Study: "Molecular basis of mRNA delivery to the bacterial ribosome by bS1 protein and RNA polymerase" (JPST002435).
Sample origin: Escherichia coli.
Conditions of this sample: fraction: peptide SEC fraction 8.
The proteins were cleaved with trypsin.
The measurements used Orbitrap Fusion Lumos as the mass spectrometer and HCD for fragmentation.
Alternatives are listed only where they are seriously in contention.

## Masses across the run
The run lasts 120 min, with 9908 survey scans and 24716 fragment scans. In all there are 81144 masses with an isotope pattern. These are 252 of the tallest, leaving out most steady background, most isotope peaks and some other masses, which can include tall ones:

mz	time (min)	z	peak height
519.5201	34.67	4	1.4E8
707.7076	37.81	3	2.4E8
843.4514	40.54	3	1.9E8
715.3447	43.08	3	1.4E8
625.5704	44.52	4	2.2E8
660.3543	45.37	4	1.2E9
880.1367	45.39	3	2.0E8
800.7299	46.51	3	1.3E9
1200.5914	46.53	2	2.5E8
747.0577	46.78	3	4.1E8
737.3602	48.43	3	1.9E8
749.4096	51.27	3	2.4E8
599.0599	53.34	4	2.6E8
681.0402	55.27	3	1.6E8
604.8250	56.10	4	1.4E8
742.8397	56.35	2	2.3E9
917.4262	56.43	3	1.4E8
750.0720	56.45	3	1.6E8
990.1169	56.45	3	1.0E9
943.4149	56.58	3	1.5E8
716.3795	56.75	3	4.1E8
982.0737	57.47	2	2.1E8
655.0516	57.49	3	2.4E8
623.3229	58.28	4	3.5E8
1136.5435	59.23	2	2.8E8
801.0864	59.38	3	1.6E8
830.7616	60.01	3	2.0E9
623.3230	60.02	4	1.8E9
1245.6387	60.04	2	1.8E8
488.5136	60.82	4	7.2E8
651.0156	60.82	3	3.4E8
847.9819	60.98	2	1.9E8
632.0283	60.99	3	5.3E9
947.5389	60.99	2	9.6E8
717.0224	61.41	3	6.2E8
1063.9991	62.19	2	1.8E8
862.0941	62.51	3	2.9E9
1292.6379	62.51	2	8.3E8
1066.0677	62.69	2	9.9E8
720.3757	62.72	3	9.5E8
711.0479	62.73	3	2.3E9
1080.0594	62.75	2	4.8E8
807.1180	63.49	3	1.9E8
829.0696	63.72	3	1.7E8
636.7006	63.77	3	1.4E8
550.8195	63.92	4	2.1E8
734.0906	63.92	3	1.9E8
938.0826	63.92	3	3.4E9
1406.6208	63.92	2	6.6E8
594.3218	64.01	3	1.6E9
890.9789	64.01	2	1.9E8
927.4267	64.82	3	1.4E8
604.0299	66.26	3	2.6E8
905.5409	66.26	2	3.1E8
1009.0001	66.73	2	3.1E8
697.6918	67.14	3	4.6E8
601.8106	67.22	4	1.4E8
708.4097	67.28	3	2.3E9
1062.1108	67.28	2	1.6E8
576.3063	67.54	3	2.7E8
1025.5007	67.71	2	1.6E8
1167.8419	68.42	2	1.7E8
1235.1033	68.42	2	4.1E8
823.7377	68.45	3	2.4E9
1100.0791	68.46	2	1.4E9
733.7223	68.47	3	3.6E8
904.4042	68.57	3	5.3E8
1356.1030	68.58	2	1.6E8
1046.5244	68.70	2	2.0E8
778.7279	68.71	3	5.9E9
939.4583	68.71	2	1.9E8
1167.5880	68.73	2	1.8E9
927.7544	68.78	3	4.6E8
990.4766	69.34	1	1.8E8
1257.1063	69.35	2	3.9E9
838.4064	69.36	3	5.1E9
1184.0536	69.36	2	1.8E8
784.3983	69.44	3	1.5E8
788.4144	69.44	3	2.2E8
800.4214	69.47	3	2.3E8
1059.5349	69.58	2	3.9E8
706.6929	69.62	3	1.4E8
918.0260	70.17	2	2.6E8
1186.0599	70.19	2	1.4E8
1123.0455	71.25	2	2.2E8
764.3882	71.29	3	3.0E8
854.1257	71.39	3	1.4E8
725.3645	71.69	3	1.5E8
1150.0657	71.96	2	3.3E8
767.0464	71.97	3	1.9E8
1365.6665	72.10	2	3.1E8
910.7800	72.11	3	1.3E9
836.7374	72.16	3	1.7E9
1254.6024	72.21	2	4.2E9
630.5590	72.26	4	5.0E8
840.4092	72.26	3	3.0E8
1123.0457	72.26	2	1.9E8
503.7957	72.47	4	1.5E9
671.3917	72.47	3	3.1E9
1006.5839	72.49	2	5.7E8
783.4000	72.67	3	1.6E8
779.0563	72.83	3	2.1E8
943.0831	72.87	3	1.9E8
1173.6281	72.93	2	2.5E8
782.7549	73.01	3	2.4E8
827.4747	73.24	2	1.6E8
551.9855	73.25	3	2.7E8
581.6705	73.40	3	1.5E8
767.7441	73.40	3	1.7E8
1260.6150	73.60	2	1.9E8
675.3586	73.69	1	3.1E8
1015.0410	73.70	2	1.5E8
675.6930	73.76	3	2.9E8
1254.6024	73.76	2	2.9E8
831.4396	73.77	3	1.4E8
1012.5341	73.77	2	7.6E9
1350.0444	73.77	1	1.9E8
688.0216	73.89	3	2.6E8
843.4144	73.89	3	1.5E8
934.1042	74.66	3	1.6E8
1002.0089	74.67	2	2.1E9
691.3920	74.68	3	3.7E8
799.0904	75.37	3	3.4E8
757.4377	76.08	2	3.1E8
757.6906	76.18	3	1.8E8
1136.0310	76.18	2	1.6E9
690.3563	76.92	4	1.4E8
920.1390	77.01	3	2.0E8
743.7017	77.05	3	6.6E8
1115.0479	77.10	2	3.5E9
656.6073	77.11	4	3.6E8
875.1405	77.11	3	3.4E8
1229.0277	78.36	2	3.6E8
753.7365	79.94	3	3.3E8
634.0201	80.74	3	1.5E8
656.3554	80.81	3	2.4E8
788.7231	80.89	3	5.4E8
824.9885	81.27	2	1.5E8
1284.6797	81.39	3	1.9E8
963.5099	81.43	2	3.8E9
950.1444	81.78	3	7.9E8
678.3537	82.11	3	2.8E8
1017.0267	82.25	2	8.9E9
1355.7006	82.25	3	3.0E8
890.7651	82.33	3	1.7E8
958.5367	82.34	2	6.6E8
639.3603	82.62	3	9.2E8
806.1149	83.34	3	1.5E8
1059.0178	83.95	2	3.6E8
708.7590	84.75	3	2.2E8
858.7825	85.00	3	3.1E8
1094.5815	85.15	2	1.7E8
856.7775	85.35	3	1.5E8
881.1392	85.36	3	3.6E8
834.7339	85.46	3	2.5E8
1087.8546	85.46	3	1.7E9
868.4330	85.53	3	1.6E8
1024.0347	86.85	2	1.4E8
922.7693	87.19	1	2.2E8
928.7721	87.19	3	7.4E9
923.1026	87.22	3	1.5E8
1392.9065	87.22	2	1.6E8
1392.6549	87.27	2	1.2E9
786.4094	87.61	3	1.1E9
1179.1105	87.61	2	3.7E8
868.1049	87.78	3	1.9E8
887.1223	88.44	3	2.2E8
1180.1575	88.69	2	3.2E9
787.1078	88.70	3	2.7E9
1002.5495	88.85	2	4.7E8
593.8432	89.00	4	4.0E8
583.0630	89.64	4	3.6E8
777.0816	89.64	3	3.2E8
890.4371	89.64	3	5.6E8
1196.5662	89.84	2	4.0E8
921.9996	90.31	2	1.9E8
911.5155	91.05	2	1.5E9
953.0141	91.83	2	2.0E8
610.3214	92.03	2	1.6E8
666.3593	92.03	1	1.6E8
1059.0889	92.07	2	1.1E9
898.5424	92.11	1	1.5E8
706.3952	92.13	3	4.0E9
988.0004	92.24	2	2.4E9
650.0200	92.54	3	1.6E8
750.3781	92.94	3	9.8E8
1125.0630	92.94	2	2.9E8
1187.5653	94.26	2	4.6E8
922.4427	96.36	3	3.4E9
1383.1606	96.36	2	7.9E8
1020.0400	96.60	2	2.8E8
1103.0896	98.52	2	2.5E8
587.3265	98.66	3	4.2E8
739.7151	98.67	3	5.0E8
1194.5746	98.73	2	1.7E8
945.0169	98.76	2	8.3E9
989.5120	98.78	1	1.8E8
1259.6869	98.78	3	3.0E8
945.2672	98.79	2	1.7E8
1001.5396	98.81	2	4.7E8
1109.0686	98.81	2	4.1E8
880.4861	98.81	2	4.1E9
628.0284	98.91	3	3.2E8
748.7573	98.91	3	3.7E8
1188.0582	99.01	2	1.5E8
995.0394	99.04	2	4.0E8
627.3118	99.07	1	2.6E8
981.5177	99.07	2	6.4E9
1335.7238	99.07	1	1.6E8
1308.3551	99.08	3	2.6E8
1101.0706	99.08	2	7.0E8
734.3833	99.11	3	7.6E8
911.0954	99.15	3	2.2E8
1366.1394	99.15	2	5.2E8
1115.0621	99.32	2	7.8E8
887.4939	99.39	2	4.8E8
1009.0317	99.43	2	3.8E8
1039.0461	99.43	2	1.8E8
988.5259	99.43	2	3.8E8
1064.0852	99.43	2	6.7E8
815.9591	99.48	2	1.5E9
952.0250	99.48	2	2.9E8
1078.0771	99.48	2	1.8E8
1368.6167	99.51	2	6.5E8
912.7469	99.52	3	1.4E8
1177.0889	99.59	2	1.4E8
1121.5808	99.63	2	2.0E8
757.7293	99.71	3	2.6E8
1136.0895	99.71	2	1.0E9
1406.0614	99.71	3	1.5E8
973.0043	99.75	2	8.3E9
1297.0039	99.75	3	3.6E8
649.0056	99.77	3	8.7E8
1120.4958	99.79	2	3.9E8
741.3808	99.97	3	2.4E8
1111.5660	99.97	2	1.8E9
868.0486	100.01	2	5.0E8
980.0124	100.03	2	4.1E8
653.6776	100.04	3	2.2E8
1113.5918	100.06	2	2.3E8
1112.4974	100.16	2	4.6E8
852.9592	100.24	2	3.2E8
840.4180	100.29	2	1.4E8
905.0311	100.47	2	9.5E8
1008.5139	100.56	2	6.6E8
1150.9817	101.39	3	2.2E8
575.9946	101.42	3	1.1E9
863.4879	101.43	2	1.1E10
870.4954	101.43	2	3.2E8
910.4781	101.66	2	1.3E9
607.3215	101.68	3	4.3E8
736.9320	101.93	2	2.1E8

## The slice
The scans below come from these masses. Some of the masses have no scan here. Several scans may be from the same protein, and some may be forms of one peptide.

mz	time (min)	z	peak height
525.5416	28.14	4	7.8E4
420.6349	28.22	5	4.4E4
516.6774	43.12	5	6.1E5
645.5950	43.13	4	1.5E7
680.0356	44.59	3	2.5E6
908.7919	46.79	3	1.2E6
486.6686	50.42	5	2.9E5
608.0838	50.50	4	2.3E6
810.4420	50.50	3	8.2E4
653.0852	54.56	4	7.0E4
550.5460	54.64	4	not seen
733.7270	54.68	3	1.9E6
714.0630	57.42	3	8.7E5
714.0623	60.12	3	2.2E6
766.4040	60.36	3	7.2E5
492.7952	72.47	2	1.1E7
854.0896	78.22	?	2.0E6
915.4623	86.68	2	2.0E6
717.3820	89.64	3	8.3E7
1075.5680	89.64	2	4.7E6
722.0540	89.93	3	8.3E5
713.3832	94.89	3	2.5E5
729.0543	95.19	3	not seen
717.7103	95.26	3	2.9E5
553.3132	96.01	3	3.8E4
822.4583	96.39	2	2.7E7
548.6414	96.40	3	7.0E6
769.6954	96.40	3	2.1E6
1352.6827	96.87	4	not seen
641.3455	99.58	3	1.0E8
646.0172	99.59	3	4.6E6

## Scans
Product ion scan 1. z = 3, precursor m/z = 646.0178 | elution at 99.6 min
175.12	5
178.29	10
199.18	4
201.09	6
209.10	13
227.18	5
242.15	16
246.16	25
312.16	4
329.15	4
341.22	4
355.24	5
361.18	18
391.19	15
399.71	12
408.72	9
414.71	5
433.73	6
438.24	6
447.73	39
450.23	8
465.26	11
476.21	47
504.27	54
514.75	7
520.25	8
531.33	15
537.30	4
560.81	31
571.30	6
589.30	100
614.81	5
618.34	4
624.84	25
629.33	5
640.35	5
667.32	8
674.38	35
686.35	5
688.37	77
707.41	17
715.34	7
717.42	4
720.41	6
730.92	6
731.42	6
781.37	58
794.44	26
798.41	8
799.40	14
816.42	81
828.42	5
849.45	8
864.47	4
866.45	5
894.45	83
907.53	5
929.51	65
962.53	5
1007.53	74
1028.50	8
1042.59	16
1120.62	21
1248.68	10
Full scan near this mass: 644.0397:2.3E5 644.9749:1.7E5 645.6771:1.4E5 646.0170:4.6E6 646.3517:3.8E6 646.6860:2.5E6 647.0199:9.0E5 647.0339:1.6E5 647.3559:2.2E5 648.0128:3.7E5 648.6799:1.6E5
Peptide: AHPDVFNILLQVLDD[Methyl]GR - toss-up; AHPDVFNILLQVLDDGR[Methyl] - long shot
Localization is not certain.
Interpreted peaks, taking the likeliest candidate: 175.12 = y1 | 199.18 = int(IL-CO) | 209.10 = b2 | 227.18 = int(IL) | 242.15 = int(LQ) | 312.16 = int(PDV) | 341.22 = int(NIL) | 355.24 = int(LLQ) | 361.18 = y3 | 391.19 = b7^2 | 399.71 = y7-H2O^2 | 408.72 = y7^2 | 447.73 = b8^2 | 465.26 = y8^2 | 476.21 = y4 | 504.27 = b9^2 | 520.25 = b5 | 560.81 = b10^2 | 589.30 = y5 | 624.84 = b11^2 | 640.35 = precursor-NH3^3 | 667.32 = b6 | 674.38 = b12^2 | 686.35 = int(PDVFNI) | 688.37 = y6 | 730.92 = b13^2 | 731.42 = b13^2 M+1 | 781.37 = b7 | 798.41 = y7-H2O | 799.40 = y7-NH3 | 816.42 = y7 | 864.47 = y15^2 | 866.45 = a8 | 894.45 = b8 | 929.51 = y8 | 1007.53 = b9 | 1042.59 = y9 | 1120.62 = b10 | 1248.68 = b11

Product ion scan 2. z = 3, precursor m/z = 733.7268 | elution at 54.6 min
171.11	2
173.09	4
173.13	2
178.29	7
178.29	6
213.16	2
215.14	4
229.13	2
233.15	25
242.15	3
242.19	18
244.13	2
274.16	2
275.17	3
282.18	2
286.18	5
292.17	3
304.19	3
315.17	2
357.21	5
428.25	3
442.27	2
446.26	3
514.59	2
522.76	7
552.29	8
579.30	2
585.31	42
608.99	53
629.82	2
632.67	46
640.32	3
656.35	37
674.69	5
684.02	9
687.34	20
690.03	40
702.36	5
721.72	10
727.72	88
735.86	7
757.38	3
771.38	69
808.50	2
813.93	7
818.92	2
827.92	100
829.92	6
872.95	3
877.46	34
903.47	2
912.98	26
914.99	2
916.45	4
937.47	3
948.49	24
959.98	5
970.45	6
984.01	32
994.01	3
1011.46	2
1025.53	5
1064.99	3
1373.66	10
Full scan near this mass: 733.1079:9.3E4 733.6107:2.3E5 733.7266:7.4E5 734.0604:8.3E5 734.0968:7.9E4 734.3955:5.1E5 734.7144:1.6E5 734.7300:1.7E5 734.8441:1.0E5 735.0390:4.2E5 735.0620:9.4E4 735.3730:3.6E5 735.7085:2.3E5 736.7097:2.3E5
Peptide: YELHHHVQITDPAIVAAATL - near certain
Interpreted peaks: 171.11 = int(VA) | 173.09 = int(AT) | 213.16 = int(IV) | 215.14 = y2-H2O | 233.15 = y2 | 242.15 = int(QI) | 244.13 = int(AAT) | 282.18 = int(PAI) | 286.18 = y3-H2O | 304.19 = y3 | 315.17 = int(AAAT) | 357.21 = y4-H2O | 428.25 = y5-H2O | 446.26 = y5 | 522.76 = b8^2 | 579.30 = b9^2 | 629.82 = b10^2 | 687.34 = b11^2 | 727.72 = precursor-H2O^3 | 735.86 = b12^2 | 771.38 = b13^2 | 808.50 = y9-H2O | 818.92 = b14-H2O^2 | 827.92 = b14^2 | 877.46 = b15^2 | 912.98 = b16^2 | 916.45 = b7 | 948.49 = b17^2 | 984.01 = b18^2 | 1025.53 = b19-H2O^2 | 1373.66 = b11

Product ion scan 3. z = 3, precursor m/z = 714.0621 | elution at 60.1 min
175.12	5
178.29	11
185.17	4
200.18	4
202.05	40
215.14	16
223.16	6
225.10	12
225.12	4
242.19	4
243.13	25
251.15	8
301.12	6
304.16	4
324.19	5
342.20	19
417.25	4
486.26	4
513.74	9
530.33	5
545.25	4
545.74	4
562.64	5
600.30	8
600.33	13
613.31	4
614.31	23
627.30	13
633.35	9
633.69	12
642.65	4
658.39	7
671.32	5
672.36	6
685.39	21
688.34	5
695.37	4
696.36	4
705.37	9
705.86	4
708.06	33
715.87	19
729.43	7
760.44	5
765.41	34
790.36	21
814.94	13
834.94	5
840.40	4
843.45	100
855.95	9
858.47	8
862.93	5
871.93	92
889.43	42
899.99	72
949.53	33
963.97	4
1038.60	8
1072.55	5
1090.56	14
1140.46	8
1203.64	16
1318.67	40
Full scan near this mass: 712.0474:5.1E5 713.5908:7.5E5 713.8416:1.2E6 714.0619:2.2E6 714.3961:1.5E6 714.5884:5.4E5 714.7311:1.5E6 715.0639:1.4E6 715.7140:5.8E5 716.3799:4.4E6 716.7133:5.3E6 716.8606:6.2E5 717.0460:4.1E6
Peptide: ELVLGVVSHNFRPE[Methyl]FINR - long shot; ELVLGVVSHNFR[Methyl]PEFINR - long shot
Localization is not certain.
Interpreted peaks, taking the likeliest candidate: 175.12 = y1 | 215.14 = a2 | 225.10 = int(SH) | 225.12 = b2-H2O | 243.13 = b2 | 324.19 = b3-H2O | 342.20 = b3 | 600.33 = y15^3 | 633.35 = y16^3 | 633.69 = y16^3 M+1 | 672.36 = y10^2 | 708.06 = precursor-H2O^3 | 715.87 = y11^2 | 765.41 = y12^2 | 814.94 = y13^2 | 834.94 = y14-NH3^2 | 843.45 = y14^2 | 899.99 = y15^2 | 949.53 = y16^2

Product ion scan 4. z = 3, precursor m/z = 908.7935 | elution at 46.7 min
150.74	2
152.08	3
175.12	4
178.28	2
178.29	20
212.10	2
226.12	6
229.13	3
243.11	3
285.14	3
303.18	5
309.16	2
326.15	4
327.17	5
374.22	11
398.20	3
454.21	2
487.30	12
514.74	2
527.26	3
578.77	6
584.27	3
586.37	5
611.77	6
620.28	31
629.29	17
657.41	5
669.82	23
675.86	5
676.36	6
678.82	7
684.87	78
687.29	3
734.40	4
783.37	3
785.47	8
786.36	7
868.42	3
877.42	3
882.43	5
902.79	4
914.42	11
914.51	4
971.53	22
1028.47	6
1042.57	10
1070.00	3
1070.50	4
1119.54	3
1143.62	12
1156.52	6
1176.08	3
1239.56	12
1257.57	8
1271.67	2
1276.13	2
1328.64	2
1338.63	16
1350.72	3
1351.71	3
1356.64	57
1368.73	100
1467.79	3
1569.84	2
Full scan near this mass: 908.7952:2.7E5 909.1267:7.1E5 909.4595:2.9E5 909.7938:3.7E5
Peptide: HFIEC[Carbamidomethyl]VQNQTVPQTAGEQAVLAQR - near certain
Interpreted peaks: 175.12 = y1 | 226.12 = int(PQ) | 243.11 = int(QN) | 285.14 = b2 | 303.18 = y2 | 309.16 = int(PQT-H2O) | 327.17 = int(PQT) | 374.22 = y3 | 398.20 = int(PQTA) | 487.30 = y4 | 514.74 = b8^2 | 527.26 = b4 | 578.77 = b9^2 | 584.27 = int(PQTAGE) | 586.37 = y5 | 620.28 = b10-H2O^2 | 629.29 = b10^2 | 657.41 = y6 | 669.82 = b11-H2O^2 | 675.86 = y13-H2O^2 | 676.36 = y13-NH3^2 | 678.82 = b11^2 | 684.87 = y13^2 | 687.29 = b5 | 734.40 = y14^2 | 785.47 = y7 | 786.36 = b6 | 868.42 = b15-H2O^2 | 877.42 = b15^2 | 902.79 = precursor-H2O^3 | 914.42 = b7 | 914.51 = y8 | 971.53 = y9 | 1028.47 = b8 | 1042.57 = y10 | 1070.00 = b19^2 | 1070.50 = b19^2 M+1 | 1119.54 = b20^2 | 1143.62 = y11 | 1156.52 = b9 | 1176.08 = b21^2 | 1239.56 = b10-H2O | 1257.57 = b10 | 1271.67 = y12 | 1328.64 = a11 | 1338.63 = b11-H2O | 1350.72 = y13-H2O | 1351.71 = y13-NH3 | 1356.64 = b11 | 1368.73 = y13 | 1467.79 = y14

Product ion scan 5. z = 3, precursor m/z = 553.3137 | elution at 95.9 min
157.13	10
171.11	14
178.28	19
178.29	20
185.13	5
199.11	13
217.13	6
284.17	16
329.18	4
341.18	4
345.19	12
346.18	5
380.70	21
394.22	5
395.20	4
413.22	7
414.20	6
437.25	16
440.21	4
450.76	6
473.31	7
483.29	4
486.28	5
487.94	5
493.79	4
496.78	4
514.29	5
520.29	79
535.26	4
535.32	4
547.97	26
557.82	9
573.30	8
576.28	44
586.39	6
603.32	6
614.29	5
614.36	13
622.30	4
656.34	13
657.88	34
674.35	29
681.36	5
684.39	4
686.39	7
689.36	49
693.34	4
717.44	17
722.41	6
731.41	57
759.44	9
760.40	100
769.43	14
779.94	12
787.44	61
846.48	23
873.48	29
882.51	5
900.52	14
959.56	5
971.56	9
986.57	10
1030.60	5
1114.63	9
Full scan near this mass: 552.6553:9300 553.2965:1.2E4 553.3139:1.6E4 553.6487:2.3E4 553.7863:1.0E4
Peptide: GAE[Methyl]AALTALEMINVLK - long shot
Interpreted peaks: 414.20 = b5 | 473.31 = y4 | 557.82 = y10-NH3^2 | 586.39 = y5 | 614.36 = y11-NH3^2 | 681.36 = b8-H2O | 717.44 = y6 | 846.48 = y7 | 959.56 = y8 | 1030.60 = y9 | 1114.63 = y10-NH3

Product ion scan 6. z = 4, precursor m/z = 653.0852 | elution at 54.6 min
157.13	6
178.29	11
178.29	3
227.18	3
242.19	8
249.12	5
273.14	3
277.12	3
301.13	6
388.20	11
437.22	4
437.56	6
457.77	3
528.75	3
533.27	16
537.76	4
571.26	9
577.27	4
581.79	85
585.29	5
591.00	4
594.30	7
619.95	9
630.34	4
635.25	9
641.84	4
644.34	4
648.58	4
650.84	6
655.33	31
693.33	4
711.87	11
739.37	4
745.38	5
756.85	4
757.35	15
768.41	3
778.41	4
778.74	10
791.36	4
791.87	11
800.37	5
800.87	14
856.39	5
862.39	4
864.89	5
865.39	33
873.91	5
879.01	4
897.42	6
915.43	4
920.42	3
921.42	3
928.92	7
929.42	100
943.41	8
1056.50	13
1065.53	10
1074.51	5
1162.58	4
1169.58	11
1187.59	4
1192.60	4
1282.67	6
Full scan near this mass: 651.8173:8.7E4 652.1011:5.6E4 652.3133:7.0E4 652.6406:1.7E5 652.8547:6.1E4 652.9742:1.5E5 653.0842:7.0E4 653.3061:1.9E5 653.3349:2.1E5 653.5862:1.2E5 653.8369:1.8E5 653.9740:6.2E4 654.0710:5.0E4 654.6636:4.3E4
Peptide: EFVC[Carbamidomethyl]RPGDILLFPPGEIHHYGR - very likely
Interpreted peaks: 227.18 = int(IL) | 249.12 = a2 | 273.14 = int(HY-CO) | 277.12 = b2 | 301.13 = int(HY) | 388.20 = y10^3 | 437.22 = y11^3 | 437.56 = y11^3 M+1 | 528.75 = b9-H2O^2 | 533.27 = y9^2 | 537.76 = b9^2 | 581.79 = y10^2 | 585.29 = b10-H2O^2 | 594.30 = b10^2 | 641.84 = b11-H2O^2 | 648.58 = precursor-H2O^4 | 650.84 = b11^2 | 655.33 = y11^2 | 711.87 = y12^2 | 745.38 = y19^3 | 768.41 = y13^2 | 778.41 = y20^3 | 778.74 = y20^3 M+1 | 943.41 = b8-H2O | 1056.50 = b9-H2O | 1065.53 = y9 | 1074.51 = b9 | 1162.58 = y10 | 1169.58 = b10-H2O | 1187.59 = b10 | 1282.67 = b11-H2O

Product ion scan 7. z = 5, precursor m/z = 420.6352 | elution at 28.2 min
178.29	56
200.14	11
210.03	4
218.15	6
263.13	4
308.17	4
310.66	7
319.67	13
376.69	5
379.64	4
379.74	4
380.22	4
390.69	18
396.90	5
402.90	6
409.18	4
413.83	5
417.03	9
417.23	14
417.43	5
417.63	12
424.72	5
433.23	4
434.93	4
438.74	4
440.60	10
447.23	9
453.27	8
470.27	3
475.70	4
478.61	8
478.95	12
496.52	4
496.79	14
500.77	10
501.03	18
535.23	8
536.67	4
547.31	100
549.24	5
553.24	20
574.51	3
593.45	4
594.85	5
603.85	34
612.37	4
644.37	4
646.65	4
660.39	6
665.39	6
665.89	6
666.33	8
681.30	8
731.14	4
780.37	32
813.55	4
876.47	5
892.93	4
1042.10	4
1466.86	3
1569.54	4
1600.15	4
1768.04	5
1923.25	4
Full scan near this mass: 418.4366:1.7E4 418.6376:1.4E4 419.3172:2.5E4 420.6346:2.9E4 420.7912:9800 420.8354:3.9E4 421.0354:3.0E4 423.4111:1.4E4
Peptide: VDHGGSINILTSHRPSPLAK - near certain
Interpreted peaks: 200.14 = y2-H2O | 218.15 = y2 | 390.69 = b8^2 | 402.90 = y11^3 | 409.18 = b4 | 417.03 = precursor-H2O^5 | 417.23 = precursor-NH3^5 | 417.43 = precursor-NH3^5 M+1 | 417.63 = precursor-NH3^5 M+2 | 440.60 = y12^3 | 447.23 = b9^2 | 453.27 = y8^2 | 478.61 = y13^3 | 478.95 = y13^3 M+1 | 496.79 = y9^2 | 535.23 = b6-H2O | 547.31 = y10^2 | 553.24 = b6 | 594.85 = y11-H2O^2 | 603.85 = y11^2 | 612.37 = y6 | 660.39 = y12^2 | 666.33 = b7 | 780.37 = b8

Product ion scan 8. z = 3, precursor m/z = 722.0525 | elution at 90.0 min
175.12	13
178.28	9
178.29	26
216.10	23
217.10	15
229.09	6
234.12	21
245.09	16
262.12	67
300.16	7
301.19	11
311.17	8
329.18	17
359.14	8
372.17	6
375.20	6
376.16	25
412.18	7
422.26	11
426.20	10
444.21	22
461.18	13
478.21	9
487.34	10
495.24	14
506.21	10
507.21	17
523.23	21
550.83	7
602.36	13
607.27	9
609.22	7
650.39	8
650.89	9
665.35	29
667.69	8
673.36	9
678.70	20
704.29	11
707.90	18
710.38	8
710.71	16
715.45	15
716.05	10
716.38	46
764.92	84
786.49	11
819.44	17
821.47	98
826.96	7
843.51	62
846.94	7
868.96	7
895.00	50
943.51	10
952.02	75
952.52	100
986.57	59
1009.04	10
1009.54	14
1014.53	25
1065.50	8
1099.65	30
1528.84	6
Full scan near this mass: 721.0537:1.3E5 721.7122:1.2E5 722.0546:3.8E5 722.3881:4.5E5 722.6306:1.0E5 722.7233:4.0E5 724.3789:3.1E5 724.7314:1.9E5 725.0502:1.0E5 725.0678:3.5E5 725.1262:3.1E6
Peptide: FNNFINDSLLE[Methyl]GAIDALKR - very likely
Interpreted peaks: 175.12 = y1 | 229.09 = int(NN) | 234.12 = a2 | 245.09 = b2-NH3 | 262.12 = b2 | 300.16 = int(AID) | 359.14 = b3-NH3 | 375.20 = int(NFI) | 376.16 = b3 | 422.26 = y8^2 | 487.34 = y4 | 495.24 = a4 | 506.21 = b4-NH3 | 523.23 = b4 | 602.36 = y5 | 650.39 = y12^2 | 650.89 = y12^2 M+1 | 707.90 = y13^2 | 715.45 = y6 | 716.05 = precursor-H2O^3 | 716.38 = precursor-NH3^3 | 764.92 = y14^2 | 786.49 = y7 | 821.47 = y15^2 | 843.51 = y8 | 895.00 = y16^2 | 943.51 = y17-NH3^2 | 952.02 = y17^2 | 952.52 = y17^2 M+1 | 986.57 = y9 | 1009.04 = y18^2 | 1009.54 = y18^2 M+1 | 1065.50 = b9 | 1099.65 = y10 | 1528.84 = y14

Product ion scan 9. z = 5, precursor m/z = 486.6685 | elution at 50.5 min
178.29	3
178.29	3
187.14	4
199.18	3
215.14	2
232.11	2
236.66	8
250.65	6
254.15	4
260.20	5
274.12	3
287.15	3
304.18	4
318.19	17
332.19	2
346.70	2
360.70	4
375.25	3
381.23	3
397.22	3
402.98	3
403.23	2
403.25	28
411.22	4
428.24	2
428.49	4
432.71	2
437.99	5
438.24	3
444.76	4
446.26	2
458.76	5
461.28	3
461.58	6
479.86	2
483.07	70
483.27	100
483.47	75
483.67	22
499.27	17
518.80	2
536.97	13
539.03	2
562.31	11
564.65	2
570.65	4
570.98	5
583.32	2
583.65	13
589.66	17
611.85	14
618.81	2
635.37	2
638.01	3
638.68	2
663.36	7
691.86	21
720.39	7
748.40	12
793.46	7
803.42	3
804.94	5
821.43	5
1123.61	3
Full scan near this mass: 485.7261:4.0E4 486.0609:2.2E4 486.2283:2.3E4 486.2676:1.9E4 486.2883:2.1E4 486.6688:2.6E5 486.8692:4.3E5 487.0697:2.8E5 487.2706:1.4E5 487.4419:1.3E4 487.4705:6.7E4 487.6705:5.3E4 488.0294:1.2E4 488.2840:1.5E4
Peptide: FRVPYGTLLC[Carbamidomethyl]VSDKPLHGEIK - near certain
Interpreted peaks: 187.14 = int(TL-CO) | 215.14 = int(TL) | 250.65 = b4^2 | 260.20 = y2 | 274.12 = int(LC[Carbamidomethyl]) | 287.15 = b2-NH3 | 304.18 = b2 | 332.19 = b5^2 | 360.70 = b6^2 | 375.25 = a3 | 403.25 = b3 | 411.22 = b7^2 | 446.26 = y4 | 458.76 = b8-H2O^2 | 461.28 = y8^2 | 461.58 = y12^3 | 483.07 = precursor-H2O^5 | 483.27 = precursor-NH3^5 | 483.47 = precursor-NH3^5 M+1 | 483.67 = precursor-NH3^5 M+2 | 499.27 = y13^3 | 518.80 = y9^2 | 536.97 = y14^3 | 562.31 = y10^2 | 570.65 = y15^3 | 570.98 = y15^3 M+1 | 583.32 = y5 | 589.66 = y16^3 | 611.85 = y11^2 | 635.37 = a5 | 663.36 = b5 | 691.86 = y12^2 | 720.39 = b6 | 748.40 = y13^2 | 793.46 = y7 | 803.42 = b7-H2O | 804.94 = y14^2 | 821.43 = b7 | 1123.61 = y10

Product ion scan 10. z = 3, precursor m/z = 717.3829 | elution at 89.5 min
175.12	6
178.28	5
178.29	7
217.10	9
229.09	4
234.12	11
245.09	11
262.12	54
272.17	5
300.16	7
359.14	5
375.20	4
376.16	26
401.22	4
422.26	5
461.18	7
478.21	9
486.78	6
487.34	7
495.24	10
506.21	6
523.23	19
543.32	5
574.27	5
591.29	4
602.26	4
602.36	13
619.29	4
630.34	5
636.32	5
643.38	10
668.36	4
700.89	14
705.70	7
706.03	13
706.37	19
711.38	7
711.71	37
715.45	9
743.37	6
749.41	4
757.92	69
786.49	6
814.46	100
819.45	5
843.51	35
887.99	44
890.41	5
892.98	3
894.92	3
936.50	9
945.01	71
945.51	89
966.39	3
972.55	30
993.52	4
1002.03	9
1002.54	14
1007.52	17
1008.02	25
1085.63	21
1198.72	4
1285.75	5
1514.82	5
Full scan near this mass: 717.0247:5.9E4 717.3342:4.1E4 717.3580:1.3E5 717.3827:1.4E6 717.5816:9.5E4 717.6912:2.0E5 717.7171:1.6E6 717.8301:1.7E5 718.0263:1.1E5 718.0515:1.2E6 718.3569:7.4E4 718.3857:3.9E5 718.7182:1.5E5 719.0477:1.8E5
Compared with scan 8, the neutral mass is about 14.01 Da lighter. Recurring here: scan 8's b4, y1, y4, y5, y6, y7, y8 and y8^2. Moved by the same mass, divided by the ion's charge: that scan's y9 to 972.55, y10 to 1085.63, y12^2 to 643.38, y13^2 to 700.89, y14 to 1514.82.
Peptide: FNNFINDSLLEGAIDALKR - near certain
Interpreted peaks: 175.12 = y1 | 229.09 = int(NN) | 234.12 = a2 | 245.09 = b2-NH3 | 262.12 = b2 | 300.16 = int(LEG) | 359.14 = b3-NH3 | 375.20 = int(NFI) | 376.16 = b3 | 422.26 = y8^2 | 486.78 = y9^2 | 487.34 = y4 | 495.24 = a4 | 506.21 = b4-NH3 | 523.23 = b4 | 543.32 = y10^2 | 602.36 = y5 | 619.29 = b5-NH3 | 630.34 = y17^3 | 636.32 = b5 | 643.38 = y12^2 | 668.36 = y18^3 | 700.89 = y13^2 | 711.38 = precursor-H2O^3 | 711.71 = precursor-NH3^3 | 715.45 = y6 | 749.41 = y14-NH3^2 | 757.92 = y14^2 | 786.49 = y7 | 814.46 = y15^2 | 843.51 = y8 | 887.99 = y16^2 | 936.50 = y17-NH3^2 | 945.01 = y17^2 | 945.51 = y17^2 M+1 | 972.55 = y9 | 993.52 = y18-NH3^2 | 1002.03 = y18^2 | 1002.54 = y18^2 M+1 | 1085.63 = y10 | 1198.72 = y11 | 1285.75 = y12 | 1514.82 = y14

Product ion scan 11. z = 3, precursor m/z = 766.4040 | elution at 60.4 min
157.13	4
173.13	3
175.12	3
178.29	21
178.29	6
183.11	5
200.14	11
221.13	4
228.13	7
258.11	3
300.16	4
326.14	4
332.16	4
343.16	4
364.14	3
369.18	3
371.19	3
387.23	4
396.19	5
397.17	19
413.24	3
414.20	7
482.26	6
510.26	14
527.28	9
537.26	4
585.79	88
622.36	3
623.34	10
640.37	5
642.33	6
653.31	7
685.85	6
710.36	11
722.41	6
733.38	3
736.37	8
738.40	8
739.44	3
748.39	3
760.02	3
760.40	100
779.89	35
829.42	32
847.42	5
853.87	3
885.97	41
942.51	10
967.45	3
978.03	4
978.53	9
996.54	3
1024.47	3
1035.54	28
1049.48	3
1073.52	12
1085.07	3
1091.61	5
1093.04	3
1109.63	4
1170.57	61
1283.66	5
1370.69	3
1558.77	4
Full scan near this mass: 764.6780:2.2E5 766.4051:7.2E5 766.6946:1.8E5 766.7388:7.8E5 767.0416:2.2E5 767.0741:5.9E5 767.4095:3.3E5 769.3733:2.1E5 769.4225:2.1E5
Peptide: QVDAIIVSTSLPPEHPFYQR - near certain
Interpreted peaks: 175.12 = y1 | 200.14 = a2 | 228.13 = b2 | 300.16 = int(DAI) | 326.14 = b3-NH3 | 343.16 = b3 | 396.19 = b4-H2O | 397.17 = b4-NH3 | 413.24 = int(DAII) | 414.20 = b4 | 510.26 = b5-NH3 | 527.28 = b5 | 537.26 = y8^2 | 585.79 = y9^2 | 622.36 = b6-H2O | 623.34 = b6-NH3 | 640.37 = b6 | 642.33 = y10^2 | 685.85 = y11^2 | 710.36 = y5 | 722.41 = b7-NH3 | 736.37 = y12^2 | 739.44 = b7 | 760.40 = precursor-H2O^3 | 779.89 = y13^2 | 829.42 = y14^2 | 847.42 = y6 | 885.97 = y15^2 | 942.51 = y16^2 | 978.03 = y17^2 | 996.54 = b10-H2O | 1035.54 = y18^2 | 1073.52 = y8 | 1085.07 = y19^2 | 1109.63 = b11-H2O | 1170.57 = y9 | 1283.66 = y10 | 1370.69 = y11 | 1558.77 = y13

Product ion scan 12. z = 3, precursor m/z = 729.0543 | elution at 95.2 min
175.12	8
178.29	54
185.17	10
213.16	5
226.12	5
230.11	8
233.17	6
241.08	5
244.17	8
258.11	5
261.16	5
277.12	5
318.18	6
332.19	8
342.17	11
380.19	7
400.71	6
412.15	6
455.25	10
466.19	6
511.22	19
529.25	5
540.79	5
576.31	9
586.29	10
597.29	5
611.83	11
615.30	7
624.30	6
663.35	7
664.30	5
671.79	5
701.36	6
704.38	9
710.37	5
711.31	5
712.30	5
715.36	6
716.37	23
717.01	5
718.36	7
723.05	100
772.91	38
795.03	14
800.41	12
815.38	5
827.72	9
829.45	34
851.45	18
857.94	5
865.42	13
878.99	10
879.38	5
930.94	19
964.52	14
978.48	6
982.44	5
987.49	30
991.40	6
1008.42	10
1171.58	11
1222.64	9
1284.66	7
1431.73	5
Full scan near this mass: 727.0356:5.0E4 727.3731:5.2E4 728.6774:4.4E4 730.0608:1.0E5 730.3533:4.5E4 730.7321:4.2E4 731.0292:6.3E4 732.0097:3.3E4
Peptide: not identified

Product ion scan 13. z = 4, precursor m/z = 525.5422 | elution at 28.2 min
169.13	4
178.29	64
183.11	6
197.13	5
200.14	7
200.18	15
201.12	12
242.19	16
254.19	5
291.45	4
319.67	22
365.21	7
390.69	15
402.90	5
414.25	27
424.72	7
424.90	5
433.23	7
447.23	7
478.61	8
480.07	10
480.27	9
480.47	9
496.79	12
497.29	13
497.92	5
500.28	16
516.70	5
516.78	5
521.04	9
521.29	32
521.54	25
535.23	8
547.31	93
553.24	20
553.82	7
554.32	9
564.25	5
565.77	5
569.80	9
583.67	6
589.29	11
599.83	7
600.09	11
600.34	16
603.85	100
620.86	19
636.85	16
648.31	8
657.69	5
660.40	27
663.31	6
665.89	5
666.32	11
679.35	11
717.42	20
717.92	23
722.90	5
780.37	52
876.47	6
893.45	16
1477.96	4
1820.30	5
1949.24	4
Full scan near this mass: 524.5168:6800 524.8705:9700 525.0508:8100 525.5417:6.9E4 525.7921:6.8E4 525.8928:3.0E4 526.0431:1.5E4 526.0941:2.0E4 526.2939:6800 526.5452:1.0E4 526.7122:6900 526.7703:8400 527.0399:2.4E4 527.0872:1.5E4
The same neutral mass as scan 7, at another charge and at about the same time. The peaks in common include that scan's b8^2, b9^2, y9^2, y10^2, y11^2, y11^3, y12^2 and y13^3.
Peptide: VDHGGSINILTSHRPSPLAK - very likely
Interpreted peaks: 200.14 = y2-H2O | 201.12 = y2-NH3 | 365.21 = y10^3 | 390.69 = b8^2 | 402.90 = y11^3 | 447.23 = b9^2 | 478.61 = y13^3 | 496.79 = y9^2 | 497.29 = y9^2 M+1 | 521.04 = precursor-H2O^4 | 521.29 = precursor-NH3^4 | 521.54 = precursor-NH3^4 M+1 | 535.23 = b6-H2O | 547.31 = y10^2 | 553.24 = b6 | 603.85 = y11^2 | 648.31 = b7-H2O | 660.40 = y12^2 | 666.32 = b7 | 717.42 = y13^2 | 717.92 = y13^2 M+1 | 780.37 = b8 | 893.45 = b9

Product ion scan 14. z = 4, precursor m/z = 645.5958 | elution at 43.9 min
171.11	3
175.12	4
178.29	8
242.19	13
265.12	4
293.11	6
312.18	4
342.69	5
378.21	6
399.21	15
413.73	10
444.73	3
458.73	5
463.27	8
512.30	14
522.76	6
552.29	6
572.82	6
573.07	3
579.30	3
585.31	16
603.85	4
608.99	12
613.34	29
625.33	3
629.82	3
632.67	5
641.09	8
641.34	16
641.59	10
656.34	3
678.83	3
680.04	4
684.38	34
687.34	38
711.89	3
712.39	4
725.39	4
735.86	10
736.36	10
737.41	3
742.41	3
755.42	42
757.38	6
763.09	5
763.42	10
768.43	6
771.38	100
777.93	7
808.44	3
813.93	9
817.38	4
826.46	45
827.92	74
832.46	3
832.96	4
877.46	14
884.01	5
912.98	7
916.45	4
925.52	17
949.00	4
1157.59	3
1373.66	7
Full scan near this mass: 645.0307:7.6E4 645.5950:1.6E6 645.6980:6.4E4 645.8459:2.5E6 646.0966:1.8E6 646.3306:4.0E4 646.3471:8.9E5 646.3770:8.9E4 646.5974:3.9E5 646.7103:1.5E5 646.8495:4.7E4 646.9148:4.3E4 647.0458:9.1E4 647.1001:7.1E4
Against scan 2, the neutral mass is about 380.20 Da heavier. Shared peaks include scan 2's b10^2, b11, b11^2, b12^2, b13^2, b14^2, b15^2 and b16^2. Shifted by that mass: scan 2's y2 to 613.34 (y5 here), y3 to 684.38 (y6 here), y5 to 826.46 (y8 here).
Peptide: YELHHHVQITDPAIVAAATLSHR - near certain
Interpreted peaks: 171.11 = int(VA) | 175.12 = y1 | 265.12 = a2 | 293.11 = b2 | 312.18 = y2 | 342.69 = y6^2 | 378.21 = y7^2 | 399.21 = y3 | 413.73 = y8^2 | 458.73 = b7^2 | 463.27 = y9^2 | 512.30 = y4 | 522.76 = b8^2 | 552.29 = b14^3 | 579.30 = b9^2 | 585.31 = b15^3 | 603.85 = y12^2 | 608.99 = b16^3 | 613.34 = y5 | 629.82 = b10^2 | 632.67 = b17^3 | 641.09 = precursor-H2O^4 | 641.34 = precursor-NH3^4 | 641.59 = precursor-NH3^4 M+1 | 656.34 = b18^3 | 684.38 = y6 | 687.34 = b11^2 | 711.89 = y14^2 | 712.39 = y14^2 M+1 | 725.39 = y20^3 | 735.86 = b12^2 | 736.36 = b12^2 M+1 | 737.41 = y7-H2O | 755.42 = y7 | 763.09 = y21^3 | 763.42 = y21^3 M+1 | 768.43 = y15^2 | 771.38 = b13^2 | 808.44 = y8-H2O | 817.38 = b6 | 826.46 = y8 | 827.92 = b14^2 | 832.46 = y16^2 | 832.96 = y16^2 M+1 | 877.46 = b15^2 | 912.98 = b16^2 | 916.45 = b7 | 925.52 = y9 | 1157.59 = b9 | 1373.66 = b11

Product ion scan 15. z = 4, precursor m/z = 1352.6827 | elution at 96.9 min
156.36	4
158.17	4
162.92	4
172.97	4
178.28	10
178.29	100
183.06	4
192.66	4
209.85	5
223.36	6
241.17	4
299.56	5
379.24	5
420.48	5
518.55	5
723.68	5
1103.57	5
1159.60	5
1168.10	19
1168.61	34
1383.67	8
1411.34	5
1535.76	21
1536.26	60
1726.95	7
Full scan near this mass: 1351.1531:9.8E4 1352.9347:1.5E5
Peptide: none found

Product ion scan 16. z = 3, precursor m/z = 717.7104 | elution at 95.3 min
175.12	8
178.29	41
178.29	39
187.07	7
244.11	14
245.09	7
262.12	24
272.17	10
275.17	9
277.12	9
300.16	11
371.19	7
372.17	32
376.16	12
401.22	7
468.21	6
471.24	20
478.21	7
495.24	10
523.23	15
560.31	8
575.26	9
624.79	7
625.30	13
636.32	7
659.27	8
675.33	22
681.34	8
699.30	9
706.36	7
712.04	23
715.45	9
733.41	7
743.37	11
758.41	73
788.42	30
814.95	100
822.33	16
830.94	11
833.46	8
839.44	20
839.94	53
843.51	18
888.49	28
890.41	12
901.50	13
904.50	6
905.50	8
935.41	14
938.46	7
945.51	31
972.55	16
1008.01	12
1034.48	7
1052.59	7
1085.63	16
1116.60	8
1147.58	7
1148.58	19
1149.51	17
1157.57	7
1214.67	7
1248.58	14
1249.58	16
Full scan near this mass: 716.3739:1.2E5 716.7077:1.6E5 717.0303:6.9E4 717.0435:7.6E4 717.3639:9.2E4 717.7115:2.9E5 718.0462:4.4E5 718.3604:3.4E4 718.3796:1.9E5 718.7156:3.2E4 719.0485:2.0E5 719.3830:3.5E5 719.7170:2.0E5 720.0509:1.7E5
Compared with scan 10, this peptide measures about 0.98 Da heavier. The peaks in common include scan 10's b3, b4, b5, y1, y6, y8, y9 and y10. Moved by the same mass, divided by the ion's charge: scan 10's y14^2 to 758.41, y15^2 to 814.95, y16^2 to 888.49, y17^2 to 945.51.
Peptide: FNNFIN[Deamidated]DSLLEGAIDALKR - very likely
Interpreted peaks: 175.12 = y1 | 244.11 = b2-H2O | 245.09 = b2-NH3 | 262.12 = b2 | 300.16 = int(LEG) | 371.19 = int(LEGA) | 376.16 = b3 | 495.24 = a4 | 523.23 = b4 | 636.32 = b5 | 712.04 = precursor-NH3^3 | 715.45 = y6 | 758.41 = y14^2 | 814.95 = y15^2 | 843.51 = y8 | 888.49 = y16^2 | 945.51 = y17^2 | 972.55 = y9 | 1085.63 = y10

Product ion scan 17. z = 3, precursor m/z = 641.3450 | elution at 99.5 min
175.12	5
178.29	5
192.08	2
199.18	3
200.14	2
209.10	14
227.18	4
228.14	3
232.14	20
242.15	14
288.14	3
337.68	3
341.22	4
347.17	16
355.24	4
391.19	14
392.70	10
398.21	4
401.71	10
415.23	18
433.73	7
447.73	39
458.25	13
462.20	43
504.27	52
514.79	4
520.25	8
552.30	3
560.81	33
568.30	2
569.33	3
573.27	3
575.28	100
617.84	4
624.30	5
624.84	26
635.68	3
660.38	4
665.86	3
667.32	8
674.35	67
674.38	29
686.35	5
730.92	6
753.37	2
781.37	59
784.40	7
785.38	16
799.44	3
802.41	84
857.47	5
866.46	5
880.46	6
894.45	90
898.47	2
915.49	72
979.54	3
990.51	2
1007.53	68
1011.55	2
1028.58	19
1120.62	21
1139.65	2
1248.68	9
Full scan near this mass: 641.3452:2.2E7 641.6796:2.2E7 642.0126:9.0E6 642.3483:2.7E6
Peptide: AHPDVFNILLQVLDDGR - near certain
Interpreted peaks: 175.12 = y1 | 199.18 = int(IL-CO) | 200.14 = int(NI-CO) | 209.10 = b2 | 227.18 = int(IL) | 228.14 = int(NI) | 232.14 = y2 | 242.15 = int(LQ) | 288.14 = y5^2 | 337.68 = y6^2 | 341.22 = int(NIL) | 347.17 = y3 | 355.24 = int(LLQ) | 391.19 = b7^2 | 392.70 = y7-H2O^2 | 401.71 = y7^2 | 447.73 = b8^2 | 458.25 = y8^2 | 462.20 = y4 | 504.27 = b9^2 | 514.79 = y9^2 | 520.25 = b5 | 552.30 = b10-NH3^2 | 560.81 = b10^2 | 573.27 = int(PDVFN) | 575.28 = y5 | 624.84 = b11^2 | 635.68 = precursor-NH3^3 | 665.86 = b12-NH3^2 | 667.32 = b6 | 674.35 = y6 | 674.38 = b12^2 | 686.35 = int(PDVFNI) | 730.92 = b13^2 | 753.37 = a7 | 781.37 = b7 | 784.40 = y7-H2O | 785.38 = y7-NH3 | 802.41 = y7 | 857.47 = y15^2 | 866.46 = a8 | 894.45 = b8 | 898.47 = y8-NH3 | 915.49 = y8 | 979.54 = a9 | 990.51 = b9-NH3 | 1007.53 = b9 | 1011.55 = y9-NH3 | 1028.58 = y9 | 1120.62 = b10 | 1248.68 = b11

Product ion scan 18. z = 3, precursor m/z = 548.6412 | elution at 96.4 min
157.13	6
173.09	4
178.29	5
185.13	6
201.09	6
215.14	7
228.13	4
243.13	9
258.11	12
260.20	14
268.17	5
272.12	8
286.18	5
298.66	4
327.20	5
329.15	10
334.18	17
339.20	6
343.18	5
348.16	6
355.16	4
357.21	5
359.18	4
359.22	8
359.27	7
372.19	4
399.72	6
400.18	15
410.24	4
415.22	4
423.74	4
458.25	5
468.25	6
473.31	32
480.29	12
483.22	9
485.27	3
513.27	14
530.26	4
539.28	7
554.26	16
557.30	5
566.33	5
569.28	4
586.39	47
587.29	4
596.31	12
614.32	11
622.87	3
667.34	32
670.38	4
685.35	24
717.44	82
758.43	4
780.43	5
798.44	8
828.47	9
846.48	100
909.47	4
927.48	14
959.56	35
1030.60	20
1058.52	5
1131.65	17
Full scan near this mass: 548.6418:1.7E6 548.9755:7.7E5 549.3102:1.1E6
Peptide: GAEAALTALEMINVLK - near certain
Interpreted peaks: 157.13 = int(AL-CO) | 173.09 = int(TA) | 185.13 = int(AL) | 201.09 = int(AE) | 215.14 = int(LT) | 228.13 = int(IN) | 243.13 = int(LE) | 258.11 = b3 | 260.20 = y2 | 268.17 = int(ALT-H2O) | 272.12 = int(AEA) | 286.18 = int(ALT) | 327.20 = int(INV) | 329.15 = b4 | 357.21 = int(AALT) | 359.18 = int(MIN) | 359.22 = y6^2 | 359.27 = y3 | 372.19 = a5 | 400.18 = b5 | 415.22 = int(TALE) | 423.74 = y7^2 | 458.25 = int(MINV) | 473.31 = y4 | 480.29 = y8^2 | 485.27 = a6 | 513.27 = b6 | 566.33 = y10^2 | 586.39 = y5 | 596.31 = b7-H2O | 614.32 = b7 | 622.87 = y11^2 | 667.34 = b8-H2O | 685.35 = b8 | 717.44 = y6 | 758.43 = y14^2 | 780.43 = b9-H2O | 798.44 = b9 | 828.47 = y7-H2O | 846.48 = y7 | 909.47 = b10-H2O | 927.48 = b10 | 959.56 = y8 | 1030.60 = y9 | 1058.52 = b11 | 1131.65 = y10

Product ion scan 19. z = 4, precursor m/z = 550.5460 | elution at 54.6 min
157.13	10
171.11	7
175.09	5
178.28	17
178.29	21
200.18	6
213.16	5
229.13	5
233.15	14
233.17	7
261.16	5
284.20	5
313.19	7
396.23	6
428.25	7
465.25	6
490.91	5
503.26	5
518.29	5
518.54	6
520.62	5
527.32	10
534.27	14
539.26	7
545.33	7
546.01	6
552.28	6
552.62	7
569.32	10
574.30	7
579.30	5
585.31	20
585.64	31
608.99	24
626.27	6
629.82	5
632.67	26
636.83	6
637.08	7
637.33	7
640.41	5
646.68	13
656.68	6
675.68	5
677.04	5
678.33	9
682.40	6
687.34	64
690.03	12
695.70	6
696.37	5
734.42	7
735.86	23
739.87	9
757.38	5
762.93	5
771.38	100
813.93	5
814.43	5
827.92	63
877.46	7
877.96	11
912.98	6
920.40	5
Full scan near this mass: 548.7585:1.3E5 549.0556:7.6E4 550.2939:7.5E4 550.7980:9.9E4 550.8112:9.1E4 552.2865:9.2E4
Same neutral mass as scan 2, in a different charge state and at about the same time. Recurring here: that scan's b10^2, b11^2, b12^2, b13^2, b14^2, b15^2, b16^2 and y2.
Peptide: YELHHHVQITDPAIVAAATL - near certain
Interpreted peaks: 171.11 = int(VA) | 213.16 = int(IV) | 233.15 = y2 | 284.20 = int(AIV) | 313.19 = int(VAAA) | 428.25 = y5-H2O | 490.91 = b12^3 | 527.32 = y6-H2O | 545.33 = y6 | 552.28 = b14^3 | 552.62 = b14^3 M+1 | 579.30 = b9^2 | 585.31 = b15^3 | 585.64 = b15^3 M+1 | 608.99 = b16^3 | 629.82 = b10^2 | 632.67 = b17^3 | 640.41 = y7-H2O | 678.33 = b11-H2O^2 | 687.34 = b11^2 | 690.03 = b19^3 | 735.86 = b12^2 | 771.38 = b13^2 | 827.92 = b14^2 | 877.46 = b15^2 | 877.96 = b15^2 M+1 | 912.98 = b16^2

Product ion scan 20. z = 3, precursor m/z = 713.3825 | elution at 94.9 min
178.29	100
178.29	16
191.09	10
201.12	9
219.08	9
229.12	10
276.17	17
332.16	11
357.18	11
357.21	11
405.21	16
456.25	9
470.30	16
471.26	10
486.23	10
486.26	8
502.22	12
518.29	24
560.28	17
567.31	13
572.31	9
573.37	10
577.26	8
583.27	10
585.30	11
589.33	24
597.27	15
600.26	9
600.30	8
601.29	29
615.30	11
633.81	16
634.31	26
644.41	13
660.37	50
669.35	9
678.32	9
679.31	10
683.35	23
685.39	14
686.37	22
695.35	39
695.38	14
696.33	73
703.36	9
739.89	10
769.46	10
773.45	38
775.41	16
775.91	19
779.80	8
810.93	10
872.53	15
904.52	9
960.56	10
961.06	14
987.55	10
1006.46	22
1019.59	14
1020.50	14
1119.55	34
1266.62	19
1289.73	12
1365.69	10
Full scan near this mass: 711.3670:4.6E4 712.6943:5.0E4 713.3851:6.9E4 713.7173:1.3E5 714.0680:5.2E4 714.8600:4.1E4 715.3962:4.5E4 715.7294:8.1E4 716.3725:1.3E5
Peptide: RGDNFISSELFVLAALESR[Methyl] - toss-up; RGDNFISSELFVLAALE[Methyl]SR - long shot
Localization is not certain.
Interpreted peaks, taking the likeliest candidate: 276.17 = y2 | 405.21 = y3 | 518.29 = y4 | 560.28 = b10^2 | 589.33 = y5 | 633.81 = b11^2 | 660.37 = y6 | 683.35 = b12^2 | 703.36 = b6 | 739.89 = b13^2 | 773.45 = y7 | 775.41 = b14^2 | 775.91 = b14^2 M+1 | 810.93 = b15^2 | 872.53 = y8 | 1006.46 = b9 | 1019.59 = y9 | 1119.55 = b10 | 1266.62 = b11 | 1365.69 = b12

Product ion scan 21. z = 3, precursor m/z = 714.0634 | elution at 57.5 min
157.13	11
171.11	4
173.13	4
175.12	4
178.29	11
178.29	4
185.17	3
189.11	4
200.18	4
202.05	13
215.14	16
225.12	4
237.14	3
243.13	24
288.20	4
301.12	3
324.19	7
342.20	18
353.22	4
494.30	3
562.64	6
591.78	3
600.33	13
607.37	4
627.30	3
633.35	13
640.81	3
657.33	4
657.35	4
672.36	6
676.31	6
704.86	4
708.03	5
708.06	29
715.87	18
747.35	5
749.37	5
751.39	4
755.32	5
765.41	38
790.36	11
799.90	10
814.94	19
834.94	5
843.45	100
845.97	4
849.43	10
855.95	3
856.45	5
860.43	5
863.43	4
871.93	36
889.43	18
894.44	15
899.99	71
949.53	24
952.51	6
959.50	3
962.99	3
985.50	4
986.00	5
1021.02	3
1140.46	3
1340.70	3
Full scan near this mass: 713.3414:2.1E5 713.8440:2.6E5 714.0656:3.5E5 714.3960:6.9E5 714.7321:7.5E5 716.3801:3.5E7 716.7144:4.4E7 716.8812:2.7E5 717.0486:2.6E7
Peptide: ELVLGVVSHNFRPE[Methyl]FINR - long shot; ELVLGVVSHNFR[Methyl]PEFINR - long shot
Localization is not certain.
Interpreted peaks, taking the likeliest candidate: 171.11 = int(LG) | 175.12 = y1 | 215.14 = a2 | 225.12 = b2-H2O | 243.13 = b2 | 324.19 = b3-H2O | 342.20 = b3 | 494.30 = b5-H2O | 600.33 = y15^3 | 633.35 = y16^3 | 672.36 = y10^2 | 708.06 = precursor-H2O^3 | 715.87 = y11^2 | 765.41 = y12^2 | 814.94 = y13^2 | 834.94 = y14-NH3^2 | 843.45 = y14^2 | 899.99 = y15^2 | 949.53 = y16^2

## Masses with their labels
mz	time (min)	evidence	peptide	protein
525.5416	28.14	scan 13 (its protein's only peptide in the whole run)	VDHGGSINILTSHRPSPLAK	ynfF (rests on one peptide)
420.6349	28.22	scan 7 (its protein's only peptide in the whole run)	VDHGGSINILTSHRPSPLAK	ynfF (rests on one peptide)
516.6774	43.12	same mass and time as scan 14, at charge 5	YELHHHVQITDPAIVAAATLSHR	clpB
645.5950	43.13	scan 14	YELHHHVQITDPAIVAAATLSHR	clpB
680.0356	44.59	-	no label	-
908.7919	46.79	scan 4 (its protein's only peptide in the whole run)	HFIEC[Carbamidomethyl]VQNQTVPQTAGEQAVLAQR	yceM (rests on one peptide)
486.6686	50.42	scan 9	FRVPYGTLLC[Carbamidomethyl]VSDKPLHGEIK	amn
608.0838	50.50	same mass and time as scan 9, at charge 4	FRVPYGTLLC[Carbamidomethyl]VSDKPLHGEIK	amn
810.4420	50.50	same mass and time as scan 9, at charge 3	FRVPYGTLLC[Carbamidomethyl]VSDKPLHGEIK	amn
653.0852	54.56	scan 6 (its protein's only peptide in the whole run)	EFVC[Carbamidomethyl]RPGDILLFPPGEIHHYGR	araC (rests on one peptide)
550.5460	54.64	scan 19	YELHHHVQITDPAIVAAATL	clpB
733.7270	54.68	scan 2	YELHHHVQITDPAIVAAATL	clpB
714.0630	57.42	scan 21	ELVLGVVSHNFRPE[Methyl]FINR (only a guess)	clpB, if the peptide is right
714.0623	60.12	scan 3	ELVLGVVSHNFRPE[Methyl]FINR (only a guess)	clpB, if the peptide is right
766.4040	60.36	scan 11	QVDAIIVSTSLPPEHPFYQR	cra
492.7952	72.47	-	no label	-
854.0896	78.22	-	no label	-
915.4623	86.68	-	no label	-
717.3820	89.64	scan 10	FNNFINDSLLEGAIDALKR	ribH
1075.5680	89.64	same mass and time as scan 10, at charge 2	FNNFINDSLLEGAIDALKR	ribH
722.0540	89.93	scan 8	FNNFINDSLLE[Methyl]GAIDALKR	ribH
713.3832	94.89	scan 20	RGDNFISSELFVLAALESR[Methyl] (site uncertain)	clpB
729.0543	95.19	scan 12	no label	-
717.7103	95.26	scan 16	FNNFIN[Deamidated]DSLLEGAIDALKR	ribH
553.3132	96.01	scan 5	GAE[Methyl]AALTALEMINVLK (only a guess)	ribH, if the peptide is right
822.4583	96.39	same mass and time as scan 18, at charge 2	GAEAALTALEMINVLK	ribH
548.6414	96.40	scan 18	GAEAALTALEMINVLK	ribH
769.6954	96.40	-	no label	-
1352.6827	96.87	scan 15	no label	-
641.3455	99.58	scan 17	AHPDVFNILLQVLDDGR	clpB
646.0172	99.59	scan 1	AHPDVFNILLQVLDD[Methyl]GR (uncertain)	clpB, if the peptide is right

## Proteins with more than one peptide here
- Scans 2, 14, 17, 19 and 20: 4 peptides of Chaperone protein ClpB (clpB, P63285). These scans cover residues 101-119, 357-379 and 682-698 of its 857 residues. Scans 1, 3 and 21 may belong here too.
- Scans 8, 10, 16 and 18: 2 peptides of 6,7-dimethyl-8-ribityllumazine synthase (ribH, P61717). These scans cover residues 22-40 and 137-152 of its 156 residues. Scan 5 may belong here too.